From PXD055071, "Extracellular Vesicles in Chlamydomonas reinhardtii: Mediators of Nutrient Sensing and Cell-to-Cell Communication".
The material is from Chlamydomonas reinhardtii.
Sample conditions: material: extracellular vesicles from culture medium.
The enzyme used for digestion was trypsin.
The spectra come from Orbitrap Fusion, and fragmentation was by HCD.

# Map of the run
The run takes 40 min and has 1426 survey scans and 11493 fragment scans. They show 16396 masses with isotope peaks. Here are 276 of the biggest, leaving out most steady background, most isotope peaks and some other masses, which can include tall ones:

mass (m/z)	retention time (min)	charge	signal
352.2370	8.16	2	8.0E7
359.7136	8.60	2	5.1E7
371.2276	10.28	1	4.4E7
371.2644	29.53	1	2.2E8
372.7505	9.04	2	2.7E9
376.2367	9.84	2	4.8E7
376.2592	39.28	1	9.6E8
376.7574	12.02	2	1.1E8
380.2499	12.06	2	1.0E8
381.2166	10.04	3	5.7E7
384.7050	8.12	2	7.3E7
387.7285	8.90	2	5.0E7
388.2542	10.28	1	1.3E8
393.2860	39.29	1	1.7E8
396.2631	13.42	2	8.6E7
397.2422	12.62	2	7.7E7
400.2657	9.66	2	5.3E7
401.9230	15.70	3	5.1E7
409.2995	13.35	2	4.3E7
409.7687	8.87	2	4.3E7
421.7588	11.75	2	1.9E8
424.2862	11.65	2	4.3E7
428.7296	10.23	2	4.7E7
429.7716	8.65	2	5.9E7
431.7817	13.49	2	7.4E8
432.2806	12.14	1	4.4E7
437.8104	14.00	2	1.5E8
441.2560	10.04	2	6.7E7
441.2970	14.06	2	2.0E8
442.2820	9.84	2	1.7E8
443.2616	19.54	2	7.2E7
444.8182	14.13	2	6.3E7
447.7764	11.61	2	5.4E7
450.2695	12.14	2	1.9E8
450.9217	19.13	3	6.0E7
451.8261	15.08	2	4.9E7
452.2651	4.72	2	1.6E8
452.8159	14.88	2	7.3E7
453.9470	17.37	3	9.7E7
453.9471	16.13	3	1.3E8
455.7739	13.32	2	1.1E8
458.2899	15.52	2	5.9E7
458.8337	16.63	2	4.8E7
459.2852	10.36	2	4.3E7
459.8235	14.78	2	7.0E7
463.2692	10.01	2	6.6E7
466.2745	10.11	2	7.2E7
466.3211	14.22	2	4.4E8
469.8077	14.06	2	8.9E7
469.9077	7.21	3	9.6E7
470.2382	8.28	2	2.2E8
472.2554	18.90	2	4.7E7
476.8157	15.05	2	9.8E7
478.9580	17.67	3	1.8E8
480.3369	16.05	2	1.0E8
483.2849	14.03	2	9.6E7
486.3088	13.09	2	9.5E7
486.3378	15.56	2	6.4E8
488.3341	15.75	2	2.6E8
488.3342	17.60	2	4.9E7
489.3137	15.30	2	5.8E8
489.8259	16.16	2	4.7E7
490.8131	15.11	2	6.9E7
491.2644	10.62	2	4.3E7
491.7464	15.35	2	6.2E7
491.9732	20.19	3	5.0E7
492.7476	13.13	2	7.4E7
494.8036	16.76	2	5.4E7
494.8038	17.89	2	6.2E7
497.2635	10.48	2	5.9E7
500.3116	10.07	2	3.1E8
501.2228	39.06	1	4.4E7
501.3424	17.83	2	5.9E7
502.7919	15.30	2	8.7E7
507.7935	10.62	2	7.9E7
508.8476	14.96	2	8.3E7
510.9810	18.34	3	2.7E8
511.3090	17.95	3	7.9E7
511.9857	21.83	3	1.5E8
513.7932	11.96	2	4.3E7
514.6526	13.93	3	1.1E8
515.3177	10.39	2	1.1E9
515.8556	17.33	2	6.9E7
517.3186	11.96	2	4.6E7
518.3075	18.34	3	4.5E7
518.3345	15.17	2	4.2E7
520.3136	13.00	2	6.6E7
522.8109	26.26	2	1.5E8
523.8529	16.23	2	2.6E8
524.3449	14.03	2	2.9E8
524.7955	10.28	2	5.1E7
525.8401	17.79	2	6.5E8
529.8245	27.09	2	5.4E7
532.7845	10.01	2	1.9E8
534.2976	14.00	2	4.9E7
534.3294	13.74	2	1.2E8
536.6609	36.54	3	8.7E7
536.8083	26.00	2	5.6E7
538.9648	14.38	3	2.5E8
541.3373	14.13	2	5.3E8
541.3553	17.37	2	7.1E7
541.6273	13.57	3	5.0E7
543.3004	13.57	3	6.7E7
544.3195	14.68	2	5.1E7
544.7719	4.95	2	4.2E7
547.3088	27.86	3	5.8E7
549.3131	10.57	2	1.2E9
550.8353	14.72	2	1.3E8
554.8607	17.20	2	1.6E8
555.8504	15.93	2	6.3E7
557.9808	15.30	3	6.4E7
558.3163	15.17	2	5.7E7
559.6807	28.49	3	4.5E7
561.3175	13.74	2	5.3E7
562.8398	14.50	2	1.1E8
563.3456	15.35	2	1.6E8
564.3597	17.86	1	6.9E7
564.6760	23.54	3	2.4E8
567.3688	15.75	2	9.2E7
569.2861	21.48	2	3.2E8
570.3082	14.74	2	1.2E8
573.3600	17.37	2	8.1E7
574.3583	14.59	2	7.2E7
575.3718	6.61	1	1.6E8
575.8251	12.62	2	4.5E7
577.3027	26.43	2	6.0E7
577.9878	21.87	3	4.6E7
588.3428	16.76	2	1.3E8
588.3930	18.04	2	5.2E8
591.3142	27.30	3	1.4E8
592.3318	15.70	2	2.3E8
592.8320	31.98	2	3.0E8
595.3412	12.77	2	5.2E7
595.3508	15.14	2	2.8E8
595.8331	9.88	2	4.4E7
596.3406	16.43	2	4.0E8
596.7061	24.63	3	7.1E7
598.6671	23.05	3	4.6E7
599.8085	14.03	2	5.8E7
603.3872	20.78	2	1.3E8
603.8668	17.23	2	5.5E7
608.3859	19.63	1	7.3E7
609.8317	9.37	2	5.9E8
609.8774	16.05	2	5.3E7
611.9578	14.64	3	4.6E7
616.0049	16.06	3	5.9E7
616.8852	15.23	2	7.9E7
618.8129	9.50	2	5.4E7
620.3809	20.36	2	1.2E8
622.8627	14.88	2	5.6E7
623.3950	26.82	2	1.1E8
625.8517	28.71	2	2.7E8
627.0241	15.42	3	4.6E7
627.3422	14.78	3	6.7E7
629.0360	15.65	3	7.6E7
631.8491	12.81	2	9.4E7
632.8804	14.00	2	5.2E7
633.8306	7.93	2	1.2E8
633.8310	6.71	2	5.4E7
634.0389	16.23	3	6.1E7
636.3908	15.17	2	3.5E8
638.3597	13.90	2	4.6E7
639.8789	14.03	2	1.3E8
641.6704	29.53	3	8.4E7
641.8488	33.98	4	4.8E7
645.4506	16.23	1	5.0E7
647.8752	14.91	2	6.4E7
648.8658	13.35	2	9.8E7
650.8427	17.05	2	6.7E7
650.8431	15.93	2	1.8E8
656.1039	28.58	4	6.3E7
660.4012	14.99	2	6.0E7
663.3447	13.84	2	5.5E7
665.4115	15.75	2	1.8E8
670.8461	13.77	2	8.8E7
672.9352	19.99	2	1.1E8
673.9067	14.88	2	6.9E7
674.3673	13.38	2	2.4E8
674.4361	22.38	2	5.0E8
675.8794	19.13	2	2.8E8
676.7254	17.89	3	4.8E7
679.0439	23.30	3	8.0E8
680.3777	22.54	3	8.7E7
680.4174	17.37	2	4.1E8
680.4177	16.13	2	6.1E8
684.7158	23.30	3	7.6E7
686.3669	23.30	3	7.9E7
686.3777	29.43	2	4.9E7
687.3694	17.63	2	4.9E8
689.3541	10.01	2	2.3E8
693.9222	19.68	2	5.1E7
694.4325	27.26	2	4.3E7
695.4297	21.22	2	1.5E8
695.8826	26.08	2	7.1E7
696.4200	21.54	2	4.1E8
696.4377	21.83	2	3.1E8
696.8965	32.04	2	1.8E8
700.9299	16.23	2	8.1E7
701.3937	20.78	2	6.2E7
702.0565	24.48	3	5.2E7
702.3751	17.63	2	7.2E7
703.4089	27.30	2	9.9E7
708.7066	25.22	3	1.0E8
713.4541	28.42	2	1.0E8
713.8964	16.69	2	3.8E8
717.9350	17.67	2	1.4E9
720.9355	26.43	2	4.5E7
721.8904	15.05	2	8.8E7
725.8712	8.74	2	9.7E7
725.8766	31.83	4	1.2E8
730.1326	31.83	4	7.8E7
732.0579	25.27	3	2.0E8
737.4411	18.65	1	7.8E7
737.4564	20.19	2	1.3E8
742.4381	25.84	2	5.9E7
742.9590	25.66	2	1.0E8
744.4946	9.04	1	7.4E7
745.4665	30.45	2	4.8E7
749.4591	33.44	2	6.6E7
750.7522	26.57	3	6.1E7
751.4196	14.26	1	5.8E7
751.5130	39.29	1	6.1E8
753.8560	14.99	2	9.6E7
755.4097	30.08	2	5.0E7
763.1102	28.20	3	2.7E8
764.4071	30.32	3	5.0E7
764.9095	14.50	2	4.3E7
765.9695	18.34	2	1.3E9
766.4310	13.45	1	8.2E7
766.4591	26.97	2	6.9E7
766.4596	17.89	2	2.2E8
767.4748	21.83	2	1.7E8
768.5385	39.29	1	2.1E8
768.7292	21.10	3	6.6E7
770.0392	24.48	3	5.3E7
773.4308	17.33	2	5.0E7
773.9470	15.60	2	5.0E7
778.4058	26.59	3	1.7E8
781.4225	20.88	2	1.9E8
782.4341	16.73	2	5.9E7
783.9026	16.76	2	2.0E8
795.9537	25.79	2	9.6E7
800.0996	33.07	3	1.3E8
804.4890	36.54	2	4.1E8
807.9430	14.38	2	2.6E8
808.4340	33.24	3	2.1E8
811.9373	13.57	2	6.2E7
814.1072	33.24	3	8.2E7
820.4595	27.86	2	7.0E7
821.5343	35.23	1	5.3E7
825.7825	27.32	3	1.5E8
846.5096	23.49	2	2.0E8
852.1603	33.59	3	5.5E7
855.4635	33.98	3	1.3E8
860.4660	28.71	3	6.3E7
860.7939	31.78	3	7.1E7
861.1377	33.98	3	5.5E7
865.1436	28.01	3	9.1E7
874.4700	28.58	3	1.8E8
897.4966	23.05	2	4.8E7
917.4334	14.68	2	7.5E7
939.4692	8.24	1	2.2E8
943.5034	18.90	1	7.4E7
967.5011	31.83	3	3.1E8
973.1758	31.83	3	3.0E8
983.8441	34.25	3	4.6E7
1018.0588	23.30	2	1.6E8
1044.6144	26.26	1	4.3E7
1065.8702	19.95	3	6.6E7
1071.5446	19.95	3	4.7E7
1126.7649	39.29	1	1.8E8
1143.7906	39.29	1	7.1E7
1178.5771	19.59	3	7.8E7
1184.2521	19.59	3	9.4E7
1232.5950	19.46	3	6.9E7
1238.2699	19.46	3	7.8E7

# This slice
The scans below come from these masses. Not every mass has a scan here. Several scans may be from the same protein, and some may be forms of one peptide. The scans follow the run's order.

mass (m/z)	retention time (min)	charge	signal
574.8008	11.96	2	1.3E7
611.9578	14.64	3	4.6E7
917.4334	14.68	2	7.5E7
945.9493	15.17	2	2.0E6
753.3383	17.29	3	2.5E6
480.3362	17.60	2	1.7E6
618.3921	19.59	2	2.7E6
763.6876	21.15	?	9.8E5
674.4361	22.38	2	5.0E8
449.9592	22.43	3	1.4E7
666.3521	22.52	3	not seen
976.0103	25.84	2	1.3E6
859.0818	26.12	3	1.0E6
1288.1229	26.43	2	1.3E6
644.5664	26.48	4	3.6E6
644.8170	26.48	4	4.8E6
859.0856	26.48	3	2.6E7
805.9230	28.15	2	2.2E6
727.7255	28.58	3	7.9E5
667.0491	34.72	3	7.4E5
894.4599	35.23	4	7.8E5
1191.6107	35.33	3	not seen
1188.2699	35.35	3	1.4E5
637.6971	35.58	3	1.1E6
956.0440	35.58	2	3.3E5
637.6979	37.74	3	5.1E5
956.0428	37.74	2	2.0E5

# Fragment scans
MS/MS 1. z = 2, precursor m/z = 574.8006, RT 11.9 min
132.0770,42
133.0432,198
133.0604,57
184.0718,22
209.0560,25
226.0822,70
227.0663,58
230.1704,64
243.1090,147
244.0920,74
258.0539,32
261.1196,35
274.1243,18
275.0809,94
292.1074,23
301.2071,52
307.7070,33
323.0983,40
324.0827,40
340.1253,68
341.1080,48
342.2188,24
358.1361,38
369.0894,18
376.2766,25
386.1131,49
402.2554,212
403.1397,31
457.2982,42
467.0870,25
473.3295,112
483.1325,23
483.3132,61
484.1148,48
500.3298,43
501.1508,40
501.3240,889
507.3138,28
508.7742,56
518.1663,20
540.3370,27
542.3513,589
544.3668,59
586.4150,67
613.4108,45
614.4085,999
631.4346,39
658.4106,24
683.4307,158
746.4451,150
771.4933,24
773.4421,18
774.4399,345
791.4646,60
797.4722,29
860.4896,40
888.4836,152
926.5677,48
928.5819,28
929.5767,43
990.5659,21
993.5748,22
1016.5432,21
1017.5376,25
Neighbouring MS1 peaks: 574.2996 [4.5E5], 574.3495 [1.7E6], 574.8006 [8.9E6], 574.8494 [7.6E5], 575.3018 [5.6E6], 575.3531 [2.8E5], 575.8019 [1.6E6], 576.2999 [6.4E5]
Peptide: [+229.1629]-ATVLC[+57.0215]NQN [confident]
Source protein: Uncharacterized protein (CHLRE_07g321400v5, A0A2K3DJ22)
Fragment matches:
133.06 y1
261.12 y2
301.21 b1
402.26 b2
501.32 b3
614.41 b4
774.44 b5
888.48 b6
1016.54 b7
243.11 y2-H2O
244.09 y2-NH3
358.14 y3-NH3
518.17 y4-NH3
483.31 b3-H2O
473.33 a3
586.42 a4
746.45 a5
860.49 a6
274.12 internal LC[+57.0215]
275.08 internal C[+57.0215]N
403.14 internal C[+57.0215]NQ
133.04 C(cam) immonium
230.17 intact tag
1017.54 b7 M+1

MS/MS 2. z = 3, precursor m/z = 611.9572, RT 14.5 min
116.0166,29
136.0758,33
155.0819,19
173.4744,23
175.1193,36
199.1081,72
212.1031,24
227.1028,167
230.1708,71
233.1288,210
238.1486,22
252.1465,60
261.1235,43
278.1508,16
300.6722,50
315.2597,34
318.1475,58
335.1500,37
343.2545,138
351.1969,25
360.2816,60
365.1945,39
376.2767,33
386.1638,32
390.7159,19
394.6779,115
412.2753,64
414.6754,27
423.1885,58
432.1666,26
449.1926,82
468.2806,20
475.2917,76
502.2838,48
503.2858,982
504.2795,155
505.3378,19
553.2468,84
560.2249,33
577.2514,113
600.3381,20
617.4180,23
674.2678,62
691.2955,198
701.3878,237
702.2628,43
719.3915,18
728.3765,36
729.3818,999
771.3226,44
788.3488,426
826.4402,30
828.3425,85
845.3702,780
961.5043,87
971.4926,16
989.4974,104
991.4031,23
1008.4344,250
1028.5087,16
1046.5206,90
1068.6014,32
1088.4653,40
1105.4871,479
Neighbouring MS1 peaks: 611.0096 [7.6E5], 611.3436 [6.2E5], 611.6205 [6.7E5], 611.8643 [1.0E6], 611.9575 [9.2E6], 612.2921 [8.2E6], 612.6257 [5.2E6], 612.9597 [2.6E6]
Peptide: [+229.1629]-LC[+57.0215]PEPYGPNQNC[+57.0215]R [confident]
Source protein: Uncharacterized protein (CHLRE_07g321400v5, A0A2K3DJ22)
Fragment matches:
175.12 y1
335.15 y2
449.19 y3
577.25 y4
691.30 y5
788.35 y6
394.68 y6²⁺
845.37 y7
423.19 y7²⁺
1008.43 y8
1105.49 y9
553.25 y9²⁺
343.25 b1
503.29 b2
600.34 b3
729.38 b4
826.44 b5
989.50 b6
1046.52 b7
432.17 y3-NH3
560.22 y4-NH3
674.27 y5-NH3
771.32 y6-NH3
386.16 y6-NH3²⁺
828.34 y7-NH3
414.68 y7-NH3²⁺
991.40 y8-NH3
1088.47 y9-NH3
971.49 b6-H2O
1028.51 b7-H2O
315.26 a1
475.29 a2
701.39 a4
961.50 a6
155.08 internal GP
199.11 internal PE-CO
212.10 internal PN
227.10 internal PE
233.13 internal PY-CO
261.12 internal PY
318.15 internal PYG
136.08 Y immonium
230.17 intact tag

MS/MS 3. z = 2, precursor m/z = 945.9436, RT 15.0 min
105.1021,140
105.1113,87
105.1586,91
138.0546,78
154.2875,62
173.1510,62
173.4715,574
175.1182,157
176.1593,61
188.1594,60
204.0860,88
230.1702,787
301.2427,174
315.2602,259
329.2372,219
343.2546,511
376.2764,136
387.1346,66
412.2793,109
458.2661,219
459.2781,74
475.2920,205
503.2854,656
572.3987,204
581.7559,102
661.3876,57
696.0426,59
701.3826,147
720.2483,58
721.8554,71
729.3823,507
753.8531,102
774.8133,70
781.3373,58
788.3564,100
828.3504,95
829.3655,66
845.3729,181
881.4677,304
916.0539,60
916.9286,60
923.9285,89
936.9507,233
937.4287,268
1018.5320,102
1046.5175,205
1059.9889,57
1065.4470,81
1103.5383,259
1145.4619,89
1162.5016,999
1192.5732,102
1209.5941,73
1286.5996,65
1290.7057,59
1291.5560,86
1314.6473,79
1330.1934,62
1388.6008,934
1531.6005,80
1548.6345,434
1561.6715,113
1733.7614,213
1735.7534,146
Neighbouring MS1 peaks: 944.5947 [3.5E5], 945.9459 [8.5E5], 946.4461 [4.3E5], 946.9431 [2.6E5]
Peptide: none found

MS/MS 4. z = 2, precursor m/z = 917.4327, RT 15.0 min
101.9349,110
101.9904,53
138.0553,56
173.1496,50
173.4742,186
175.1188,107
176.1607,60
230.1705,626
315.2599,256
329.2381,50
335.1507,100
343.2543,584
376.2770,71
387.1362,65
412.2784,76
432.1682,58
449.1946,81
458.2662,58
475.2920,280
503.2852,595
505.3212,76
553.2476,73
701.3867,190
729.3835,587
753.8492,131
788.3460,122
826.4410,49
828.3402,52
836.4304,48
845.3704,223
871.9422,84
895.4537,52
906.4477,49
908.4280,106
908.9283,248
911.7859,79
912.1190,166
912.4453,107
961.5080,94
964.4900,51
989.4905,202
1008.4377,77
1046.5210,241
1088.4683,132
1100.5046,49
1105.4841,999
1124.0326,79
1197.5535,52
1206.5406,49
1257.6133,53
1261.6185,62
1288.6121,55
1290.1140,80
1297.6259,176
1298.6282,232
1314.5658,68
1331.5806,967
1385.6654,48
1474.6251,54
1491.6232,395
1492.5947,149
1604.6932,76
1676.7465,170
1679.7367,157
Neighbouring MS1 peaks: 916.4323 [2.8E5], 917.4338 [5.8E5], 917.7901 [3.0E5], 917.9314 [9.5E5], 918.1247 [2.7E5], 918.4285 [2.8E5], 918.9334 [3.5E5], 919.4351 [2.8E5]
The same neutral mass as scan 2, at another charge and at about the same time. Shared peaks include scan 2's y1, y2, y3, y6, y7, y8, y9 and y9²⁺.
Peptide: [+229.1629]-LC[+57.0215]PEPYGPNQNC[+57.0215]R [confident]
Source protein: Uncharacterized protein (CHLRE_07g321400v5, A0A2K3DJ22)
Fragment matches:
175.12 y1
335.15 y2
449.19 y3
788.35 y6
845.37 y7
1008.44 y8
1105.48 y9
553.25 y9²⁺
1331.58 y11
1491.62 y12
343.25 b1
503.29 b2
729.38 b4
826.44 b5
989.49 b6
1046.52 b7
1257.61 b9
1385.67 b10
432.17 y3-NH3
828.34 y7-NH3
1088.47 y9-NH3
1314.57 y11-NH3
315.26 a1
475.29 a2
701.39 a4
961.51 a6
908.43 prec-H2O²⁺
908.93 prec-NH3²⁺
387.14 internal C[+57.0215]PE
230.17 intact tag

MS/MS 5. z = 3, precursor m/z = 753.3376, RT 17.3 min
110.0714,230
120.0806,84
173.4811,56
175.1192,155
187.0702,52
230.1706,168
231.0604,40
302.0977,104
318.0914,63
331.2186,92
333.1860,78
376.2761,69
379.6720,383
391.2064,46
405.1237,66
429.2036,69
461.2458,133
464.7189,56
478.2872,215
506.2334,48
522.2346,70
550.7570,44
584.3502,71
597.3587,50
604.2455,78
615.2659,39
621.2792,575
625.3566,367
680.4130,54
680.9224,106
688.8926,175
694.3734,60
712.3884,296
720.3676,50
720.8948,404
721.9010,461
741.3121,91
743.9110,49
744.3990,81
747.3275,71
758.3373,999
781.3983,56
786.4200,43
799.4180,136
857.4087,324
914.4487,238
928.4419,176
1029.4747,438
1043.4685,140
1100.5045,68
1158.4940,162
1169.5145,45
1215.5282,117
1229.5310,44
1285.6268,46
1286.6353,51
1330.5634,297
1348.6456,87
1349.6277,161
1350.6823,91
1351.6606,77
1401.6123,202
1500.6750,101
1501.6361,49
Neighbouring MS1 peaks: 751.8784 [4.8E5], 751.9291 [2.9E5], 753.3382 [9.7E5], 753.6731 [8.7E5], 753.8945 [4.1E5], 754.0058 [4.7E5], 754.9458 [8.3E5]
Peptide: [+229.1629]-TFFSSDDADDAVHC[+57.0215]QGTR [confident]
Source protein: Uncharacterized protein (CHLRE_07g321400v5, A0A2K3DJ22)
Fragment matches:
175.12 y1
333.19 y3
461.25 y4
621.28 y5
758.34 y6
379.67 y6²⁺
857.41 y7
429.20 y7²⁺
928.44 y8
464.72 y8²⁺
1043.47 y9
522.23 y9²⁺
1158.49 y10
1229.53 y11
615.27 y11²⁺
331.22 b1
478.29 b2
625.36 b3
712.39 b4
799.42 b5
914.45 b6
1029.47 b7
1100.50 b8
1215.53 b9
1330.56 b10
1401.61 b11
1500.68 b12
604.25 y5-NH3
741.31 y6-NH3
694.37 b4-H2O
781.40 b5-H2O
597.36 a3
747.33 prec-H2O³⁺
187.07 internal DA
231.06 internal DD
302.10 internal DDA
318.09 internal SDD
405.12 internal SSDD
110.07 H immonium
120.08 F immonium
230.17 intact tag

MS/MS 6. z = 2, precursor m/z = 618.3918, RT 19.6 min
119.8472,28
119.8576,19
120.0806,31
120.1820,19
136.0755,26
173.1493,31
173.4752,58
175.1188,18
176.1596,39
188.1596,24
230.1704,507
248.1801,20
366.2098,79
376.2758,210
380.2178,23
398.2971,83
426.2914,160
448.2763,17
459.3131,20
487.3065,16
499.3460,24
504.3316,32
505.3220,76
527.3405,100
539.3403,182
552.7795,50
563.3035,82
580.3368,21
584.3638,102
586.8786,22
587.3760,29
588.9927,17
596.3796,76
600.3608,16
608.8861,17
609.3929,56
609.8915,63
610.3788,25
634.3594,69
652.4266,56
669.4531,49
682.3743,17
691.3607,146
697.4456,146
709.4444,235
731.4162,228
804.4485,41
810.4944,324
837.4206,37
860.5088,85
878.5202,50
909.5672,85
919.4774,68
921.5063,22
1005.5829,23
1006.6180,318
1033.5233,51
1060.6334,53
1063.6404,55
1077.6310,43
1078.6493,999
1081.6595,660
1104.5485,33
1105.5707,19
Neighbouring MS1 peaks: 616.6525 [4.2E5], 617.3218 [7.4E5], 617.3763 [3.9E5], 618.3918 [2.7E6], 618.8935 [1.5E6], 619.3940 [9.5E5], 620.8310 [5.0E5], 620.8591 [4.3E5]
Peptide: [+229.1629]-PVTGIYK[+229.1629] [confident]
Source protein: Uncharacterized protein (CHLRE_07g321400v5, A0A2K3DJ22)
Fragment matches:
376.28 y1
539.34 y2
652.43 y3
709.44 y4
810.49 y5
909.57 y6
426.29 b2
527.34 b3
584.36 b4
697.45 b5
860.51 b6
398.30 a2
499.35 a3
669.45 a5
609.39 prec-H2O²⁺
136.08 Y immonium
230.17 intact tag
609.89 prec-H2O²⁺ M+1

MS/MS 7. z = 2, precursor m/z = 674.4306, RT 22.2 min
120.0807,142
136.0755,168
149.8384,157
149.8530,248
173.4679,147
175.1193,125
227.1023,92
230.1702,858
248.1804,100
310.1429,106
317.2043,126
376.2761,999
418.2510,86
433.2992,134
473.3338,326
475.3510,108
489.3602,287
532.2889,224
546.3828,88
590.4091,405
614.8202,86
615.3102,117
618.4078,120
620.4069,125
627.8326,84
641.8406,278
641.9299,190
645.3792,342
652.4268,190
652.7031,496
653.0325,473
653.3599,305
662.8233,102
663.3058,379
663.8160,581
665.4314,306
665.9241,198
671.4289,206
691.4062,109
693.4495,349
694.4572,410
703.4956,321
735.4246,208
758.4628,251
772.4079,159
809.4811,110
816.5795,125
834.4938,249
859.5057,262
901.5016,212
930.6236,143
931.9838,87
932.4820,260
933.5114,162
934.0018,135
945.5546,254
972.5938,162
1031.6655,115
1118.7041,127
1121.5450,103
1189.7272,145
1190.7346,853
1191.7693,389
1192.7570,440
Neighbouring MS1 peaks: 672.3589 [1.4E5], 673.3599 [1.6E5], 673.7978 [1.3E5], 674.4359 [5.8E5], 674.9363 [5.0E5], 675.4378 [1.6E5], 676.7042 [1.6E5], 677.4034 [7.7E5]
Peptide: [+229.1629]-STNIITIK[+229.1629] [fairly confident]
Source protein: Uncharacterized protein (CHLRE_07g321400v5, A0A2K3DJ22)
Fragment matches:
376.28 y1
489.36 y2
590.41 y3
703.50 y4
816.58 y5
930.62 y6
1031.67 y7
317.20 b1
418.25 b2
532.29 b3
645.38 b4
758.46 b5
859.51 b6
972.59 b7
665.43 prec-H2O²⁺
665.92 prec-NH3²⁺
230.17 intact tag

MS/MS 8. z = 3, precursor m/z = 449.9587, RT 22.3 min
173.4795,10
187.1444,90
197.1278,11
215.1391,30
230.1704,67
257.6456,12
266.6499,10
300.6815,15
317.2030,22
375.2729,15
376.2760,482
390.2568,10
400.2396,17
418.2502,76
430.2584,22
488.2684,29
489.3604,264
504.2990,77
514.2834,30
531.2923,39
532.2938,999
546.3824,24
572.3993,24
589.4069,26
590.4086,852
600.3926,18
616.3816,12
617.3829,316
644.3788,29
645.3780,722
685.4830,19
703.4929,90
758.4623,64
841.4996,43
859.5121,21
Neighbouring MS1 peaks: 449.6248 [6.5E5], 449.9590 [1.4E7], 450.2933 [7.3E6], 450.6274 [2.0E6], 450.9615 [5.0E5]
Same neutral mass as scan 7, in a different charge state and at about the same time. The peaks in common include scan 7's b3, b4, b5, b6, y1, y2, y3 and y4.
Peptide: [+229.1629]-STNIITIK[+229.1629] [confident]
Source protein: Uncharacterized protein (CHLRE_07g321400v5, A0A2K3DJ22)
Fragment matches:
376.28 y1
489.36 y2
590.41 y3
703.49 y4
317.20 b1
418.25 b2
532.29 b3
645.38 b4
758.46 b5
859.51 b6
572.40 y3-H2O
685.48 y4-H2O
400.24 b2-H2O
514.28 b3-H2O
841.50 b6-H2O
390.26 a2
504.30 a3
617.38 a4
187.14 internal IT-CO
197.13 internal IT-H2O
215.14 internal IT
230.17 intact tag

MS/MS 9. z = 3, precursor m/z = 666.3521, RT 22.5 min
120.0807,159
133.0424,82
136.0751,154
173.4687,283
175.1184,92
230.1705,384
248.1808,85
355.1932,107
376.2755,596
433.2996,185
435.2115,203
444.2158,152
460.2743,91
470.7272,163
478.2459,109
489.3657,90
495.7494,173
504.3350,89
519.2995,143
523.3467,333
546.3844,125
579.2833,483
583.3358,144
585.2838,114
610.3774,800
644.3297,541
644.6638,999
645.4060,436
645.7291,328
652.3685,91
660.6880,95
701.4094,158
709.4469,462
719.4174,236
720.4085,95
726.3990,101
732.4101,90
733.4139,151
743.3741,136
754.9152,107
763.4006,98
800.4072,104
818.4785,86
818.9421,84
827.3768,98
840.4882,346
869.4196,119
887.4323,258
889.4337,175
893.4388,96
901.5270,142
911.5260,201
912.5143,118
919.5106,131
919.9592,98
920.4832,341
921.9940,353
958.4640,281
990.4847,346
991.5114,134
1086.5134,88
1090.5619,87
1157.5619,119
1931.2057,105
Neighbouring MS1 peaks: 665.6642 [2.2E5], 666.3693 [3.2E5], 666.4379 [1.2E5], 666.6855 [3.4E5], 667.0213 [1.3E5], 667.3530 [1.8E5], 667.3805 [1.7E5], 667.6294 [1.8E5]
Peptide: [+229.1629]-APAGGC[+57.0215]GSAQAMVSFK[+229.1629] [confident]
Source protein: Uncharacterized protein (CHLRE_07g321400v5, A0A2K3DJ22)
Fragment matches:
376.28 y1
523.35 y2
610.38 y3
709.45 y4
840.49 y5
911.53 y6
743.37 b6
887.43 b8
958.46 b9
1157.56 b11
869.42 b8-H2O
120.08 F immonium
133.04 C(cam) immonium
230.17 intact tag

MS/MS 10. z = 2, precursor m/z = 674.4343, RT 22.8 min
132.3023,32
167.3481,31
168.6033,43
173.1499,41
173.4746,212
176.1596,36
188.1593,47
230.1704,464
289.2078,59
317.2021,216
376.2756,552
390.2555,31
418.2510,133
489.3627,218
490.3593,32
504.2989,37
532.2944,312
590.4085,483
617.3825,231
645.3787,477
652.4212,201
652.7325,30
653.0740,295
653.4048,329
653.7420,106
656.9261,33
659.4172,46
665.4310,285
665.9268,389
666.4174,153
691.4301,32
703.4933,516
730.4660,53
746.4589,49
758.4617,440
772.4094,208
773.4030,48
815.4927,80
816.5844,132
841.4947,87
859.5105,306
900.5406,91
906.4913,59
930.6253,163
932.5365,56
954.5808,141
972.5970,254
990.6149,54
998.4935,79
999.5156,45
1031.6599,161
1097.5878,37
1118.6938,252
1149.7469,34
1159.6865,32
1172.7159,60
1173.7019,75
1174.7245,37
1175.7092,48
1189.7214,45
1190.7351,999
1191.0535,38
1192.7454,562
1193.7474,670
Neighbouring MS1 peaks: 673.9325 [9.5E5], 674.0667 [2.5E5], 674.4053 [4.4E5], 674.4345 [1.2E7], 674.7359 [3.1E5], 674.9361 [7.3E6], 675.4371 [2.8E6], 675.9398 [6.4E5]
The same neutral mass as scan 8, at another charge and at about the same time. Recurring here: scan 8's b3, b4, b5, b6, y1, y2, y3 and y4.
Peptide: [+229.1629]-STNIITIK[+229.1629] [confident]
Source protein: Uncharacterized protein (CHLRE_07g321400v5, A0A2K3DJ22)
Fragment matches:
376.28 y1
489.36 y2
590.41 y3
703.49 y4
816.58 y5
930.63 y6
1031.66 y7
317.20 b1
418.25 b2
532.29 b3
645.38 b4
758.46 b5
859.51 b6
972.60 b7
841.49 b6-H2O
954.58 b7-H2O
289.21 a1
390.26 a2
504.30 a3
617.38 a4
730.47 a5
665.43 prec-H2O²⁺
665.93 prec-NH3²⁺
230.17 intact tag

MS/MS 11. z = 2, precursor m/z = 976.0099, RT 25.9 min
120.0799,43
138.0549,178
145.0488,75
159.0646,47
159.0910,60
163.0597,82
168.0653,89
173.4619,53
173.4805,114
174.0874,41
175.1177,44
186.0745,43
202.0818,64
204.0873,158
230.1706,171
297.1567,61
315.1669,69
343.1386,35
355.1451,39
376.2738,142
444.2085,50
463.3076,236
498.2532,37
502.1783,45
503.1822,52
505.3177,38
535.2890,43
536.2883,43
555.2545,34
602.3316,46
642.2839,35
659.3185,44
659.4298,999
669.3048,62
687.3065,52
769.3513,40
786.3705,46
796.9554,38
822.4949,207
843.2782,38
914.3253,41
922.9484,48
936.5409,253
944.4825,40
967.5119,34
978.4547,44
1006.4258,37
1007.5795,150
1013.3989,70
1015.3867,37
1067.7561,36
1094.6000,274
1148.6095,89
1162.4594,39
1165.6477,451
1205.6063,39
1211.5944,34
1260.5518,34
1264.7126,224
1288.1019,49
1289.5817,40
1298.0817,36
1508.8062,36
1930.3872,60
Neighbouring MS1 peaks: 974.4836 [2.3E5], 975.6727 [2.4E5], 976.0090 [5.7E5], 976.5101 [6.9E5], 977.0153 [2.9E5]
Peptide: NSIEGWVASANYPVSK[+229.1629] [confident]
Source protein: Uncharacterized protein (CHLRE_07g321400v5, A0A2K3DJ22)
Fragment matches:
376.27 y1
463.31 y2
659.43 y4
822.49 y5
936.54 y6
1007.58 y7
1094.60 y8
1165.65 y9
1264.71 y10
202.08 b2
315.17 b3
444.21 b4
687.31 b6
786.37 b7
1148.61 y9-NH3
297.16 b3-H2O
669.30 b6-H2O
769.35 b7-NH3
174.09 a2
659.32 a6
967.51 prec-NH3²⁺
159.09 W immonium
230.17 intact tag

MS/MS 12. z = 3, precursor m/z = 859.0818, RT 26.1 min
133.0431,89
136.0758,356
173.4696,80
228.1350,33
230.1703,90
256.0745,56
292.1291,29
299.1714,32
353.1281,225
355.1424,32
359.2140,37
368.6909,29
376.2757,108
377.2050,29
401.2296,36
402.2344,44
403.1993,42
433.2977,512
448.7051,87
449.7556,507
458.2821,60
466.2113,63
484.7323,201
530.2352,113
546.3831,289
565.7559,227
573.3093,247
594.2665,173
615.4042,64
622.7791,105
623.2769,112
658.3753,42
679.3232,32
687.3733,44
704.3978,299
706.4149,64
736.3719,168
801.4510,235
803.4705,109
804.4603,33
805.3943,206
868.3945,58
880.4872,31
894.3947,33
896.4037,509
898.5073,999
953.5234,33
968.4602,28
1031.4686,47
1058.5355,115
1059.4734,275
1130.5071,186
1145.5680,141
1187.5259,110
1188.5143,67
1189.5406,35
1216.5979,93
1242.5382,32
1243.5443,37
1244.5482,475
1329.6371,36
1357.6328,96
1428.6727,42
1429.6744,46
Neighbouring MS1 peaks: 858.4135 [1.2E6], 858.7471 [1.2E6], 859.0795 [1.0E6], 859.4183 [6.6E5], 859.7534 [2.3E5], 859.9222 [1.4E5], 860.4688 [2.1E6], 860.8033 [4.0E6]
Peptide: [+229.1629]-EVDYC[+57.0215]YAGGLASC[+57.0215]PPC[+57.0215]LGK[+229.1629] [confident]
Source protein: Uncharacterized protein (CHLRE_07g321400v5, A0A2K3DJ22)
Fragment matches:
376.28 y1
433.30 y2
546.38 y3
706.41 y4
803.47 y5
402.23 y5²⁺
359.21 b1
458.28 b2
573.31 b3
736.37 b4
896.40 b5
1059.47 b6
1130.51 b7
1187.53 b8
1244.55 b9
1357.63 b10
1428.67 b11
1031.47 a6
1329.64 a10
228.14 internal GGL
292.13 internal YAG
299.17 internal AGGL
355.14 internal C[+57.0215]PP
133.04 C(cam) immonium
136.08 Y immonium
230.17 intact tag
1429.67 b11 M+1

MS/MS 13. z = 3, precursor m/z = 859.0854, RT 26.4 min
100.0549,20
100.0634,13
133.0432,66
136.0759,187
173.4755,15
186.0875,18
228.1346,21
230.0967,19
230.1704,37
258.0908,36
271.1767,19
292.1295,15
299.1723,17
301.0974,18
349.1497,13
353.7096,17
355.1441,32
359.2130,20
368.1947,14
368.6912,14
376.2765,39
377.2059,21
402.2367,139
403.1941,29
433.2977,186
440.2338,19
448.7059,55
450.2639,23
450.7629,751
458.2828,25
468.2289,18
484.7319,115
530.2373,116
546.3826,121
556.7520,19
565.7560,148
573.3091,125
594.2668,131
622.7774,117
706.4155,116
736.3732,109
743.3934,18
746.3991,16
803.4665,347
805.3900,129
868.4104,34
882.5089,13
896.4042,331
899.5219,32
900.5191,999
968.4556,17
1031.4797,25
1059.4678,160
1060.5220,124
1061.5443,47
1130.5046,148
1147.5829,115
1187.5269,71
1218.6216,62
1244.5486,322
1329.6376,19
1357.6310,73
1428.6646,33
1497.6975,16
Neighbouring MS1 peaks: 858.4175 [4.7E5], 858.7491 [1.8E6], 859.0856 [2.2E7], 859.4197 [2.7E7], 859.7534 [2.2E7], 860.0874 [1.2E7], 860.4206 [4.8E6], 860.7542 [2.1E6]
Same precursor as scan 12 and at about the same time. Shared peaks include scan 12's b10, b11, y1, y2, y3, y4, y5 and y5²⁺.
Peptide: [+229.1629]-EVDYC[+57.0215]YAGGLASC[+57.0215]PPC[+57.0215]LGK[+229.1629] [confident]
Source protein: Uncharacterized protein (CHLRE_07g321400v5, A0A2K3DJ22)
Fragment matches:
376.28 y1
433.30 y2
546.38 y3
706.42 y4
353.71 y4²⁺
803.47 y5
402.24 y5²⁺
900.52 y6
450.76 y6²⁺
1147.58 y8
1218.62 y9
359.21 b1
458.28 b2
573.31 b3
736.37 b4
896.40 b5
1059.47 b6
1130.50 b7
1187.53 b8
1244.55 b9
1357.63 b10
1428.66 b11
1497.70 b12-H2O
868.41 a5
1031.48 a6
1329.64 a10
186.09 internal AGG
228.13 internal GGL
230.10 internal C[+57.0215]P-CO
258.09 internal C[+57.0215]P
292.13 internal YAG
299.17 internal AGGL
349.15 internal YAGG
355.14 internal C[+57.0215]PP
468.23 internal PPC[+57.0215]L
133.04 C(cam) immonium
136.08 Y immonium
230.17 intact tag

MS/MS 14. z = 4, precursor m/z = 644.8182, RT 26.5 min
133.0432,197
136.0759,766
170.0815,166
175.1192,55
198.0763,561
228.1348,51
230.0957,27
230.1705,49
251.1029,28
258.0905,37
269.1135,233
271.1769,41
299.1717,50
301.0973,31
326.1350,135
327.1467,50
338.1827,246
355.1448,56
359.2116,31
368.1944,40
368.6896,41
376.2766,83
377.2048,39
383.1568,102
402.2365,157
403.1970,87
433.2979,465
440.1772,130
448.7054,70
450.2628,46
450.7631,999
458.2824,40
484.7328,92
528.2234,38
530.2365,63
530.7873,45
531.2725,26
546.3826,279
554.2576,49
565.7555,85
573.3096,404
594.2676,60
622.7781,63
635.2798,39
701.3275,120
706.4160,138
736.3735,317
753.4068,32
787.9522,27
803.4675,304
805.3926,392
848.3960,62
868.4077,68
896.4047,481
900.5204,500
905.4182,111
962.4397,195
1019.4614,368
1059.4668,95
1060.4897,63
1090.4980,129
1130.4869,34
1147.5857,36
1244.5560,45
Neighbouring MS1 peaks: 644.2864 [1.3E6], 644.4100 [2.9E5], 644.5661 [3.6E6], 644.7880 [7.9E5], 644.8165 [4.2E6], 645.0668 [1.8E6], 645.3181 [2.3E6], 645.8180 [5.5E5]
Peptide: [+229.1629]-EVDYC[+57.0215]YAGGLASC[+57.0215]PPC[+57.0215]LGK[+229.1629] isolated at M+1 [confident]
Source protein: Uncharacterized protein (CHLRE_07g321400v5, A0A2K3DJ22)
Fragment matches:
376.28 y1
433.30 y2
546.38 y3
706.42 y4
803.47 y5
402.24 y5²⁺
900.52 y6
450.76 y6²⁺
1147.59 y8
359.21 b1
458.28 b2
573.31 b3
736.37 b4
896.40 b5
1059.47 b6
1244.56 b9
868.41 a5
228.13 internal GGL
230.10 internal C[+57.0215]P-CO
258.09 internal C[+57.0215]P
299.17 internal AGGL
355.14 internal C[+57.0215]PP
133.04 C(cam) immonium
136.08 Y immonium
230.17 intact tag

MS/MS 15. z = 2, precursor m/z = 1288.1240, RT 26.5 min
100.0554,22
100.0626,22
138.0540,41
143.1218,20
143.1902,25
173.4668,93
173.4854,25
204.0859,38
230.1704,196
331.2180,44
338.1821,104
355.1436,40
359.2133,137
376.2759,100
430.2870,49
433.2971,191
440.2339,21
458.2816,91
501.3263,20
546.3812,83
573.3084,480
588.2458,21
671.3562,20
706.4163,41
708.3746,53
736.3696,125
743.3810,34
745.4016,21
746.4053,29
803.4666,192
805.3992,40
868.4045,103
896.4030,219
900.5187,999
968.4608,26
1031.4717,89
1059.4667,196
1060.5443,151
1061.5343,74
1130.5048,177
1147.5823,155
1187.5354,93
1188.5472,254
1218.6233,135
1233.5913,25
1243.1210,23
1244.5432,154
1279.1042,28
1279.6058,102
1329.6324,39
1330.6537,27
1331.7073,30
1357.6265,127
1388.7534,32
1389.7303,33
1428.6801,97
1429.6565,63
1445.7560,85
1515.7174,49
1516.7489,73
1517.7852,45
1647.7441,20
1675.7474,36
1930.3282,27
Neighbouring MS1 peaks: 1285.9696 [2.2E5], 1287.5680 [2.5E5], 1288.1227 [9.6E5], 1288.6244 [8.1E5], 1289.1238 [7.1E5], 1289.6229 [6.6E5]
Same neutral mass as scan 13, at another charge and at about the same time. The peaks in common include scan 13's y1, y2, y3, y4, y5, y6, y8 and y9.
Peptide: [+229.1629]-EVDYC[+57.0215]YAGGLASC[+57.0215]PPC[+57.0215]LGK[+229.1629] [confident]
Source protein: Uncharacterized protein (CHLRE_07g321400v5, A0A2K3DJ22)
Fragment matches:
376.28 y1
433.30 y2
546.38 y3
706.42 y4
803.47 y5
900.52 y6
1060.54 y7
1147.58 y8
1218.62 y9
1331.71 y10
1445.76 y12
359.21 b1
458.28 b2
573.31 b3
736.37 b4
896.40 b5
1059.47 b6
1130.50 b7
1187.54 b8
1244.54 b9
1357.63 b10
1428.68 b11
1515.72 b12
1675.75 b13
331.22 a1
430.29 a2
708.37 a4
868.40 a5
1031.47 a6
1329.63 a10
1647.74 a13
1279.10 prec-H2O²⁺
1279.61 prec-NH3²⁺
355.14 internal C[+57.0215]PP
230.17 intact tag

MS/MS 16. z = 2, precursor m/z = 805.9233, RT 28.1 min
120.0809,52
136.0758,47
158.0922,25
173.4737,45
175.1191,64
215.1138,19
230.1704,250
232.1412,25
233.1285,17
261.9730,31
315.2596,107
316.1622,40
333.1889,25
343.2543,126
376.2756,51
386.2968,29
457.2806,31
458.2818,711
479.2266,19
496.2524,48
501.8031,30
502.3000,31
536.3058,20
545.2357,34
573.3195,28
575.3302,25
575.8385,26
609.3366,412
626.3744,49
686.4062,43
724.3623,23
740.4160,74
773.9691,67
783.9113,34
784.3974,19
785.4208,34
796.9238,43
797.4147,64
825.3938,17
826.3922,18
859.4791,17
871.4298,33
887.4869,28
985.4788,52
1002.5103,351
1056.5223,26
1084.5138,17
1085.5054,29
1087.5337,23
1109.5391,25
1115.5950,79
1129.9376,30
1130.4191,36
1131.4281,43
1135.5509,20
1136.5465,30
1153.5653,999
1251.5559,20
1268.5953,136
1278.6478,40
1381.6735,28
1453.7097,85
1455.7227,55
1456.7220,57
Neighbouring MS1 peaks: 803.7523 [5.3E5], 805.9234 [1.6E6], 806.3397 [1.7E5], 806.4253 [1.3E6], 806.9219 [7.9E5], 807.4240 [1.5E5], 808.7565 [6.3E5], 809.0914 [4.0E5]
Peptide: [+229.1629]-IDPANFDIYTGR [confident]
Source protein: Uncharacterized protein (CHLRE_07g321400v5, A0A2K3DJ22)
Fragment matches:
175.12 y1
232.14 y2
333.19 y3
496.25 y4
609.34 y5
724.36 y6
871.43 y7
985.48 y8
1056.52 y9
1153.57 y10
1268.60 y11
343.25 b1
458.28 b2
626.37 b4
740.42 b5
887.49 b6
1002.51 b7
1115.60 b8
1278.65 b9
158.09 y1-NH3
215.11 y2-NH3
316.16 y3-NH3
479.23 y4-NH3
1135.55 y10-H2O
1136.55 y10-NH3
1251.56 y11-NH3
315.26 a1
796.92 prec-H2O²⁺
797.41 prec-NH3²⁺
545.24 internal PANFD
120.08 F immonium
136.08 Y immonium
230.17 intact tag

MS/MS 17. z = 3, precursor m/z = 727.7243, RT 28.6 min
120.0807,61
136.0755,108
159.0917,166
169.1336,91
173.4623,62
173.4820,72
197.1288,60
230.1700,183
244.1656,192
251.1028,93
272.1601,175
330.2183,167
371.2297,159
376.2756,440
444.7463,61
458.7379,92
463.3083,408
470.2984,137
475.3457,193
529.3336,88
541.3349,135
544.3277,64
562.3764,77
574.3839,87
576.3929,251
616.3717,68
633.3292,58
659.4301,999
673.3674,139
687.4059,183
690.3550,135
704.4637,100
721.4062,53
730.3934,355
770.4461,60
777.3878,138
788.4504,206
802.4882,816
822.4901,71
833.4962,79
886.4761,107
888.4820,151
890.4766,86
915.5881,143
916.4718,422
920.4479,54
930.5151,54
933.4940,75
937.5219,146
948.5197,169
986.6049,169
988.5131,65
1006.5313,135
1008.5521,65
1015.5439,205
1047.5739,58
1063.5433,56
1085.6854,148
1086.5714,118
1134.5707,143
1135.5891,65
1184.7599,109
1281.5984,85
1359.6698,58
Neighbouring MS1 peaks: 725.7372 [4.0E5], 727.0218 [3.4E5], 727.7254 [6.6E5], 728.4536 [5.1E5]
Relative to scan 11, this peptide measures about 230.15 Da heavier. Shared peaks include that scan's y1, y2, y4 and y5.
Peptide: [+229.1629]-NSIEGWVASAN[+0.9840]YPVSK[+229.1629] [confident]
Source protein: Uncharacterized protein (CHLRE_07g321400v5, A0A2K3DJ22)
Fragment matches:
376.28 y1
463.31 y2
562.38 y3
659.43 y4
330.22 y4²⁺
822.49 y5
937.52 y6
1008.55 y7
544.33 b3
673.37 b4
730.39 b5
916.47 b6
1015.54 b7
1086.57 b8
1359.67 b11
888.48 a6
169.13 internal PV-CO
197.13 internal PV
136.08 Y immonium
159.09 W immonium
230.17 intact tag

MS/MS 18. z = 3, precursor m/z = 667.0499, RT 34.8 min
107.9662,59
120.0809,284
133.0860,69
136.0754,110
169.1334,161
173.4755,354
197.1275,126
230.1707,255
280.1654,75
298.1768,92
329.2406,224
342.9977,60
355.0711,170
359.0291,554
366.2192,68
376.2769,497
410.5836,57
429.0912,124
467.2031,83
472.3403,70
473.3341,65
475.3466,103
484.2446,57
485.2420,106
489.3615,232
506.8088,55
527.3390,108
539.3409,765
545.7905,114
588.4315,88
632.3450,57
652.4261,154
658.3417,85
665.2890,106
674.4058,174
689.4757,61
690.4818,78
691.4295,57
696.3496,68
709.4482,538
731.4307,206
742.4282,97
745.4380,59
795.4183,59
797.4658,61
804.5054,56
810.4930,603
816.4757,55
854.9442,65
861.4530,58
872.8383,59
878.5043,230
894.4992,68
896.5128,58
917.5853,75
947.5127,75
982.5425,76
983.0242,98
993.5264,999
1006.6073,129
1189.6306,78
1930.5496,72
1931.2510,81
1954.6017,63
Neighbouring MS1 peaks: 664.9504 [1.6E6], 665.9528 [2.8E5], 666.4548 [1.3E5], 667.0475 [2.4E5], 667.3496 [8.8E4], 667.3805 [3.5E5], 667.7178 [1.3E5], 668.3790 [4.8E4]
Against scan 6, the neutral mass is about 763.36 Da heavier. The peaks in common include that scan's y1, y2, y3, y4 and y5. Moved by the same mass: scan 6's b2 to 1189.63 (b9 here).
Peptide: [+229.1629]-VPTFGFDPVTGIYK[+229.1629] [confident]
Source protein: Uncharacterized protein (CHLRE_07g321400v5, A0A2K3DJ22)
Fragment matches:
376.28 y1
539.34 y2
652.43 y3
709.45 y4
810.49 y5
1006.61 y7
329.24 b1
527.34 b3
674.41 b4
731.43 b5
878.50 b6
993.53 b7
1189.63 b9
169.13 internal PV-CO
197.13 internal PV
280.17 internal PVT-H2O
298.18 internal PVT
120.08 F immonium
136.08 Y immonium
230.17 intact tag

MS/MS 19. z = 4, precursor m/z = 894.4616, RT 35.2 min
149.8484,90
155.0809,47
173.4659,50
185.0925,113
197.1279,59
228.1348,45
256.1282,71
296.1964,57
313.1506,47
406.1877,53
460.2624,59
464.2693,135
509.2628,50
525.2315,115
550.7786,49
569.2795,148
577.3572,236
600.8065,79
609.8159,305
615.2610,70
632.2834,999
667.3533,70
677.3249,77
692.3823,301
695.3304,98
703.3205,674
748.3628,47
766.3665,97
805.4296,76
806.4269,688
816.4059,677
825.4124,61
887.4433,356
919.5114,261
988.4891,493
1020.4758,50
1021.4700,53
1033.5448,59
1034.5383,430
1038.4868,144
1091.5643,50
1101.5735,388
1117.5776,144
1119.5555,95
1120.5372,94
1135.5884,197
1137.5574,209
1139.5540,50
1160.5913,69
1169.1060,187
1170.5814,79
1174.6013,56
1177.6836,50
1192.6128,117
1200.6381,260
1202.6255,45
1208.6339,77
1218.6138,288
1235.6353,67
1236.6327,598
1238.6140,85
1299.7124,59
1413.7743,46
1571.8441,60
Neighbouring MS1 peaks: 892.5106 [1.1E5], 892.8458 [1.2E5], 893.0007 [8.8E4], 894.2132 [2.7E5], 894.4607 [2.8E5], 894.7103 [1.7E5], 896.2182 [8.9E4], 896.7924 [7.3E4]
Peptide: [+229.1629]-AYIN[+0.9840]NLDTTPGTGPDGLAGTNVVLTALAPEC[+57.0215]AR isolated at M+2 [fairly confident]
Source protein: Uncharacterized protein (CHLRE_07g321400v5, A0A2K3DJ22)
Fragment matches:
406.19 y3
632.28 y5
703.32 y6
816.41 y7
887.44 y8
988.49 y9
1101.57 y10
1200.64 y11
1299.71 y12
1169.11 y24²⁺
464.27 b2
577.36 b3
692.38 b4
806.43 b5
919.51 b6
1034.54 b7
1135.59 b8
1236.63 b9
615.26 y5-NH3
1160.59 y24-NH3²⁺
1117.58 b8-H2O
1218.61 b9-H2O
1208.63 a9
155.08 internal PG
228.13 internal NL
256.13 internal TPG
313.15 internal PGTG
525.23 internal PGTGPD

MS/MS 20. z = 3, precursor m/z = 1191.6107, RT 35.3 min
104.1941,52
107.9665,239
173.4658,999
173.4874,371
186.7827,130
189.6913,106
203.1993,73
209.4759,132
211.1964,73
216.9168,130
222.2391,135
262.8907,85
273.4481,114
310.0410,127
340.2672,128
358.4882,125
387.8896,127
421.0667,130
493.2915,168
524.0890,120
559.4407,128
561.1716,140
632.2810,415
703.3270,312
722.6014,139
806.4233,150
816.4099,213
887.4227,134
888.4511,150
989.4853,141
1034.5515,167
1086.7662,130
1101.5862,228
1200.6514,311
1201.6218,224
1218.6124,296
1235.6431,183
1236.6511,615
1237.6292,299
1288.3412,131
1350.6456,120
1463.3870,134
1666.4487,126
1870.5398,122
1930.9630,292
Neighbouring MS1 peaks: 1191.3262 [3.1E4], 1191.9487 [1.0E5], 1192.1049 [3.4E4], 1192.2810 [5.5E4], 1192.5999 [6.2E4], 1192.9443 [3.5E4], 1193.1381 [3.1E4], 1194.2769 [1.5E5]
Peptide: [+229.1629]-AYINN[+0.9840]LDTTPGTGPDGLAGTNVVLTALAPEC[+57.0215]AR [tentative]; or [+229.1629]-AYIN[+0.9840]NLDTTPGTGPDGLAGTNVVLTALAPEC[+57.0215]AR [doubtful]
The peaks do not settle the modification site.
Source protein: Uncharacterized protein (CHLRE_07g321400v5, A0A2K3DJ22)
Fragment matches (first sequence):
632.28 y5
703.33 y6
816.41 y7
887.42 y8
1101.59 y10
1200.65 y11
806.42 b5
1034.55 b7
1236.65 b9
1930.96 b17
1218.61 b9-H2O

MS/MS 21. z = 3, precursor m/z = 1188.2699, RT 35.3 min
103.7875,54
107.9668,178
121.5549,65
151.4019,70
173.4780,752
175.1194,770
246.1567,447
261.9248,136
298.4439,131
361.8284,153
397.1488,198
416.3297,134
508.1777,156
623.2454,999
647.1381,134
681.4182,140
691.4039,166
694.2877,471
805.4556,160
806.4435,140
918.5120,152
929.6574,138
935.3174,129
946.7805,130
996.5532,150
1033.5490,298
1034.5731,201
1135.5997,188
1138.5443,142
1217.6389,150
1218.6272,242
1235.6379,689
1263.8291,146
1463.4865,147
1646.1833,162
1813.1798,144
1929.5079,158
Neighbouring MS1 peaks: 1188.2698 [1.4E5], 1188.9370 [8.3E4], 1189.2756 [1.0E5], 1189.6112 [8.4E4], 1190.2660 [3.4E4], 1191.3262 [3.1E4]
Peptide: [+229.1629]-AYINNLDTTPGTGPDGLAGTNVVLTALAPEC[+47.9847]AR [tentative]
Source protein: Uncharacterized protein (CHLRE_07g321400v5, A0A2K3DJ22), if the peptide is right
Fragment matches:
175.12 y1
246.16 y2
397.15 y3
623.25 y5
694.29 y6
691.40 b4
805.46 b5
918.51 b6
1033.55 b7
1235.64 b9
508.18 y4-H2O
1217.64 b9-H2O
1218.63 b9-NH3

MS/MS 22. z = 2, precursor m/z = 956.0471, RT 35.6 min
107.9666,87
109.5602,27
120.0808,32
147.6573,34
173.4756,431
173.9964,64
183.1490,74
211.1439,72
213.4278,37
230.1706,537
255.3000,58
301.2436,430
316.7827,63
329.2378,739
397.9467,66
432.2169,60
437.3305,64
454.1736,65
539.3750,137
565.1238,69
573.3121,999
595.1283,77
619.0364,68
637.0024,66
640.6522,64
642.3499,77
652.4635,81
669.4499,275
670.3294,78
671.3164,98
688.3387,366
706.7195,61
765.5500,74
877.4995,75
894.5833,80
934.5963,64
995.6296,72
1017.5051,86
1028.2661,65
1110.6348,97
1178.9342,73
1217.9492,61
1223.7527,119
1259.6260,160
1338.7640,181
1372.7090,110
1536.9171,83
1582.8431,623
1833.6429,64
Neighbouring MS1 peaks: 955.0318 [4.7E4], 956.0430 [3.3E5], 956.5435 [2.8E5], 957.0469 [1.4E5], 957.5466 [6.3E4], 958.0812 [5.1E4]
Peptide: [+229.1629]-VPILLETIDDLGNNR [fairly confident]
Source protein: Uncharacterized protein (CHLRE_07g321400v5, A0A2K3DJ22)
Fragment matches:
573.31 y5
688.34 y6
1017.51 y9
1259.63 y11
1372.71 y12
1582.84 y14
329.24 b1
539.38 b3
652.46 b4
765.55 b5
894.58 b6
995.63 b7
1223.75 b9
1338.76 b10
670.33 y6-H2O
671.32 y6-NH3
301.24 a1
183.15 internal PI-CO
211.14 internal PI
230.17 intact tag

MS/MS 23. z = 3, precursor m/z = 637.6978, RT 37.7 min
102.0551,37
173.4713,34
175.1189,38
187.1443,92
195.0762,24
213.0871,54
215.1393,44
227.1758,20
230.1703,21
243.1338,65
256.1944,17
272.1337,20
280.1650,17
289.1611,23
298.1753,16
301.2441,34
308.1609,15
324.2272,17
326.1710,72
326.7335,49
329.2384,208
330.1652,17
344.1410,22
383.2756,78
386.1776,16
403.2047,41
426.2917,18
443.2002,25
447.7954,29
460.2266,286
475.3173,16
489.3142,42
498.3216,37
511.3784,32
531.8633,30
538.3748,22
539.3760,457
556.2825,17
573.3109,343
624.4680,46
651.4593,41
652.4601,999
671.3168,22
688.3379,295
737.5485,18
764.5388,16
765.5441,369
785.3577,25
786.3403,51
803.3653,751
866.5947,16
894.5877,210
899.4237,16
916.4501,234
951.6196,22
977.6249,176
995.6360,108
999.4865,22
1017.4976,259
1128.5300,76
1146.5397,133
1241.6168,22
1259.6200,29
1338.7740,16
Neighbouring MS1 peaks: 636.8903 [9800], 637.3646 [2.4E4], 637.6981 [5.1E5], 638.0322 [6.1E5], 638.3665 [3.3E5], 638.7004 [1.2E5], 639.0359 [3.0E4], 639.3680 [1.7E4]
Same neutral mass as scan 22, in a different charge state, but 2 min later. Shared peaks include scan 22's b5, b6, b7, b10, y5, y6, y9 and y11.
Peptide: [+229.1629]-VPILLETIDDLGNNR [confident]
Source protein: Uncharacterized protein (CHLRE_07g321400v5, A0A2K3DJ22)
Fragment matches:
175.12 y1
289.16 y2
403.20 y3
460.23 y4
573.31 y5
688.34 y6
803.37 y7
916.45 y8
1017.50 y9
1146.54 y10
1259.62 y11
329.24 b1
426.29 b2
539.38 b3
652.46 b4
765.54 b5
894.59 b6
995.64 b7
1338.77 b10
272.13 y2-NH3
386.18 y3-NH3
443.20 y4-NH3
556.28 y5-NH3
671.32 y6-NH3
785.36 y7-H2O
786.34 y7-NH3
899.42 y8-NH3
999.49 y9-H2O
1128.53 y10-H2O
1241.62 y11-H2O
977.62 b7-H2O
301.24 a1
511.38 a3
624.47 a4
737.55 a5
866.59 a6
187.14 internal TI-CO
215.14 internal TI
227.18 internal IL
243.13 internal LE
324.23 internal PIL
330.17 internal TID
102.06 E immonium
230.17 intact tag

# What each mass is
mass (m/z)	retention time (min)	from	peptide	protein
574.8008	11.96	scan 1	[+229.1629]-ATVLC[+57.0215]NQN	Uncharacterized protein (A0A2K3DJ22)
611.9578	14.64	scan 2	[+229.1629]-LC[+57.0215]PEPYGPNQNC[+57.0215]R	Uncharacterized protein (A0A2K3DJ22)
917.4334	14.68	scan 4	[+229.1629]-LC[+57.0215]PEPYGPNQNC[+57.0215]R	Uncharacterized protein (A0A2K3DJ22)
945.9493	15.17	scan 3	unknown	-
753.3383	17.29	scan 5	[+229.1629]-TFFSSDDADDAVHC[+57.0215]QGTR	Uncharacterized protein (A0A2K3DJ22)
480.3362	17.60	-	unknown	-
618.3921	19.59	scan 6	[+229.1629]-PVTGIYK[+229.1629]	Uncharacterized protein (A0A2K3DJ22)
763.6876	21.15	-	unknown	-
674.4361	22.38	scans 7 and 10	[+229.1629]-STNIITIK[+229.1629]	Uncharacterized protein (A0A2K3DJ22)
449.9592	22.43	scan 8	[+229.1629]-STNIITIK[+229.1629]	Uncharacterized protein (A0A2K3DJ22)
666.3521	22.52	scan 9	[+229.1629]-APAGGC[+57.0215]GSAQAMVSFK[+229.1629]	Uncharacterized protein (A0A2K3DJ22)
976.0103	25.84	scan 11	NSIEGWVASANYPVSK[+229.1629]	Uncharacterized protein (A0A2K3DJ22)
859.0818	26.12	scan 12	[+229.1629]-EVDYC[+57.0215]YAGGLASC[+57.0215]PPC[+57.0215]LGK[+229.1629]	Uncharacterized protein (A0A2K3DJ22)
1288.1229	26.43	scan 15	[+229.1629]-EVDYC[+57.0215]YAGGLASC[+57.0215]PPC[+57.0215]LGK[+229.1629]	Uncharacterized protein (A0A2K3DJ22)
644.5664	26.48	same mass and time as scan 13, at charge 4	[+229.1629]-EVDYC[+57.0215]YAGGLASC[+57.0215]PPC[+57.0215]LGK[+229.1629]	Uncharacterized protein (A0A2K3DJ22)
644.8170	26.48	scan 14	[+229.1629]-EVDYC[+57.0215]YAGGLASC[+57.0215]PPC[+57.0215]LGK[+229.1629] isolated at M+1	Uncharacterized protein (A0A2K3DJ22)
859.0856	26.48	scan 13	[+229.1629]-EVDYC[+57.0215]YAGGLASC[+57.0215]PPC[+57.0215]LGK[+229.1629]	Uncharacterized protein (A0A2K3DJ22)
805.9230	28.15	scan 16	[+229.1629]-IDPANFDIYTGR	Uncharacterized protein (A0A2K3DJ22)
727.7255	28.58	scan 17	[+229.1629]-NSIEGWVASAN[+0.9840]YPVSK[+229.1629]	Uncharacterized protein (A0A2K3DJ22)
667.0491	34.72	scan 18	[+229.1629]-VPTFGFDPVTGIYK[+229.1629]	Uncharacterized protein (A0A2K3DJ22)
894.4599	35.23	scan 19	[+229.1629]-AYIN[+0.9840]NLDTTPGTGPDGLAGTNVVLTALAPEC[+57.0215]AR isolated at M+2	Uncharacterized protein (A0A2K3DJ22)
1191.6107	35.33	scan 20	[+229.1629]-AYINN[+0.9840]LDTTPGTGPDGLAGTNVVLTALAPEC[+57.0215]AR (site uncertain)	Uncharacterized protein (A0A2K3DJ22)
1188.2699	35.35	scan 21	[+229.1629]-AYINNLDTTPGTGPDGLAGTNVVLTALAPEC[+47.9847]AR (only a guess)	Uncharacterized protein (A0A2K3DJ22), if the peptide is right
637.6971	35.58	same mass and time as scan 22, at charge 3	[+229.1629]-VPILLETIDDLGNNR	Uncharacterized protein (A0A2K3DJ22)
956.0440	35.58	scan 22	[+229.1629]-VPILLETIDDLGNNR	Uncharacterized protein (A0A2K3DJ22)
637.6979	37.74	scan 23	[+229.1629]-VPILLETIDDLGNNR	Uncharacterized protein (A0A2K3DJ22)
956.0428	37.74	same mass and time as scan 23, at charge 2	[+229.1629]-VPILLETIDDLGNNR	Uncharacterized protein (A0A2K3DJ22)

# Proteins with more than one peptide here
- Scans 1, 2, 4, 5, 6, 7, 8, 9, 10, 11, 12, 13, 14, 15, 16, 17, 18, 19, 20, 22 and 23: 12 peptides of Uncharacterized protein (CHLRE_07g321400v5, A0A2K3DJ22). These scans cover residues 120-137, 174-189, 324-344, 424-442, 1041-1056, 1072-1085, 1107-1147, 1226-1240 and 1248-1259 of its 1914 residues. Scan 21 may belong here too.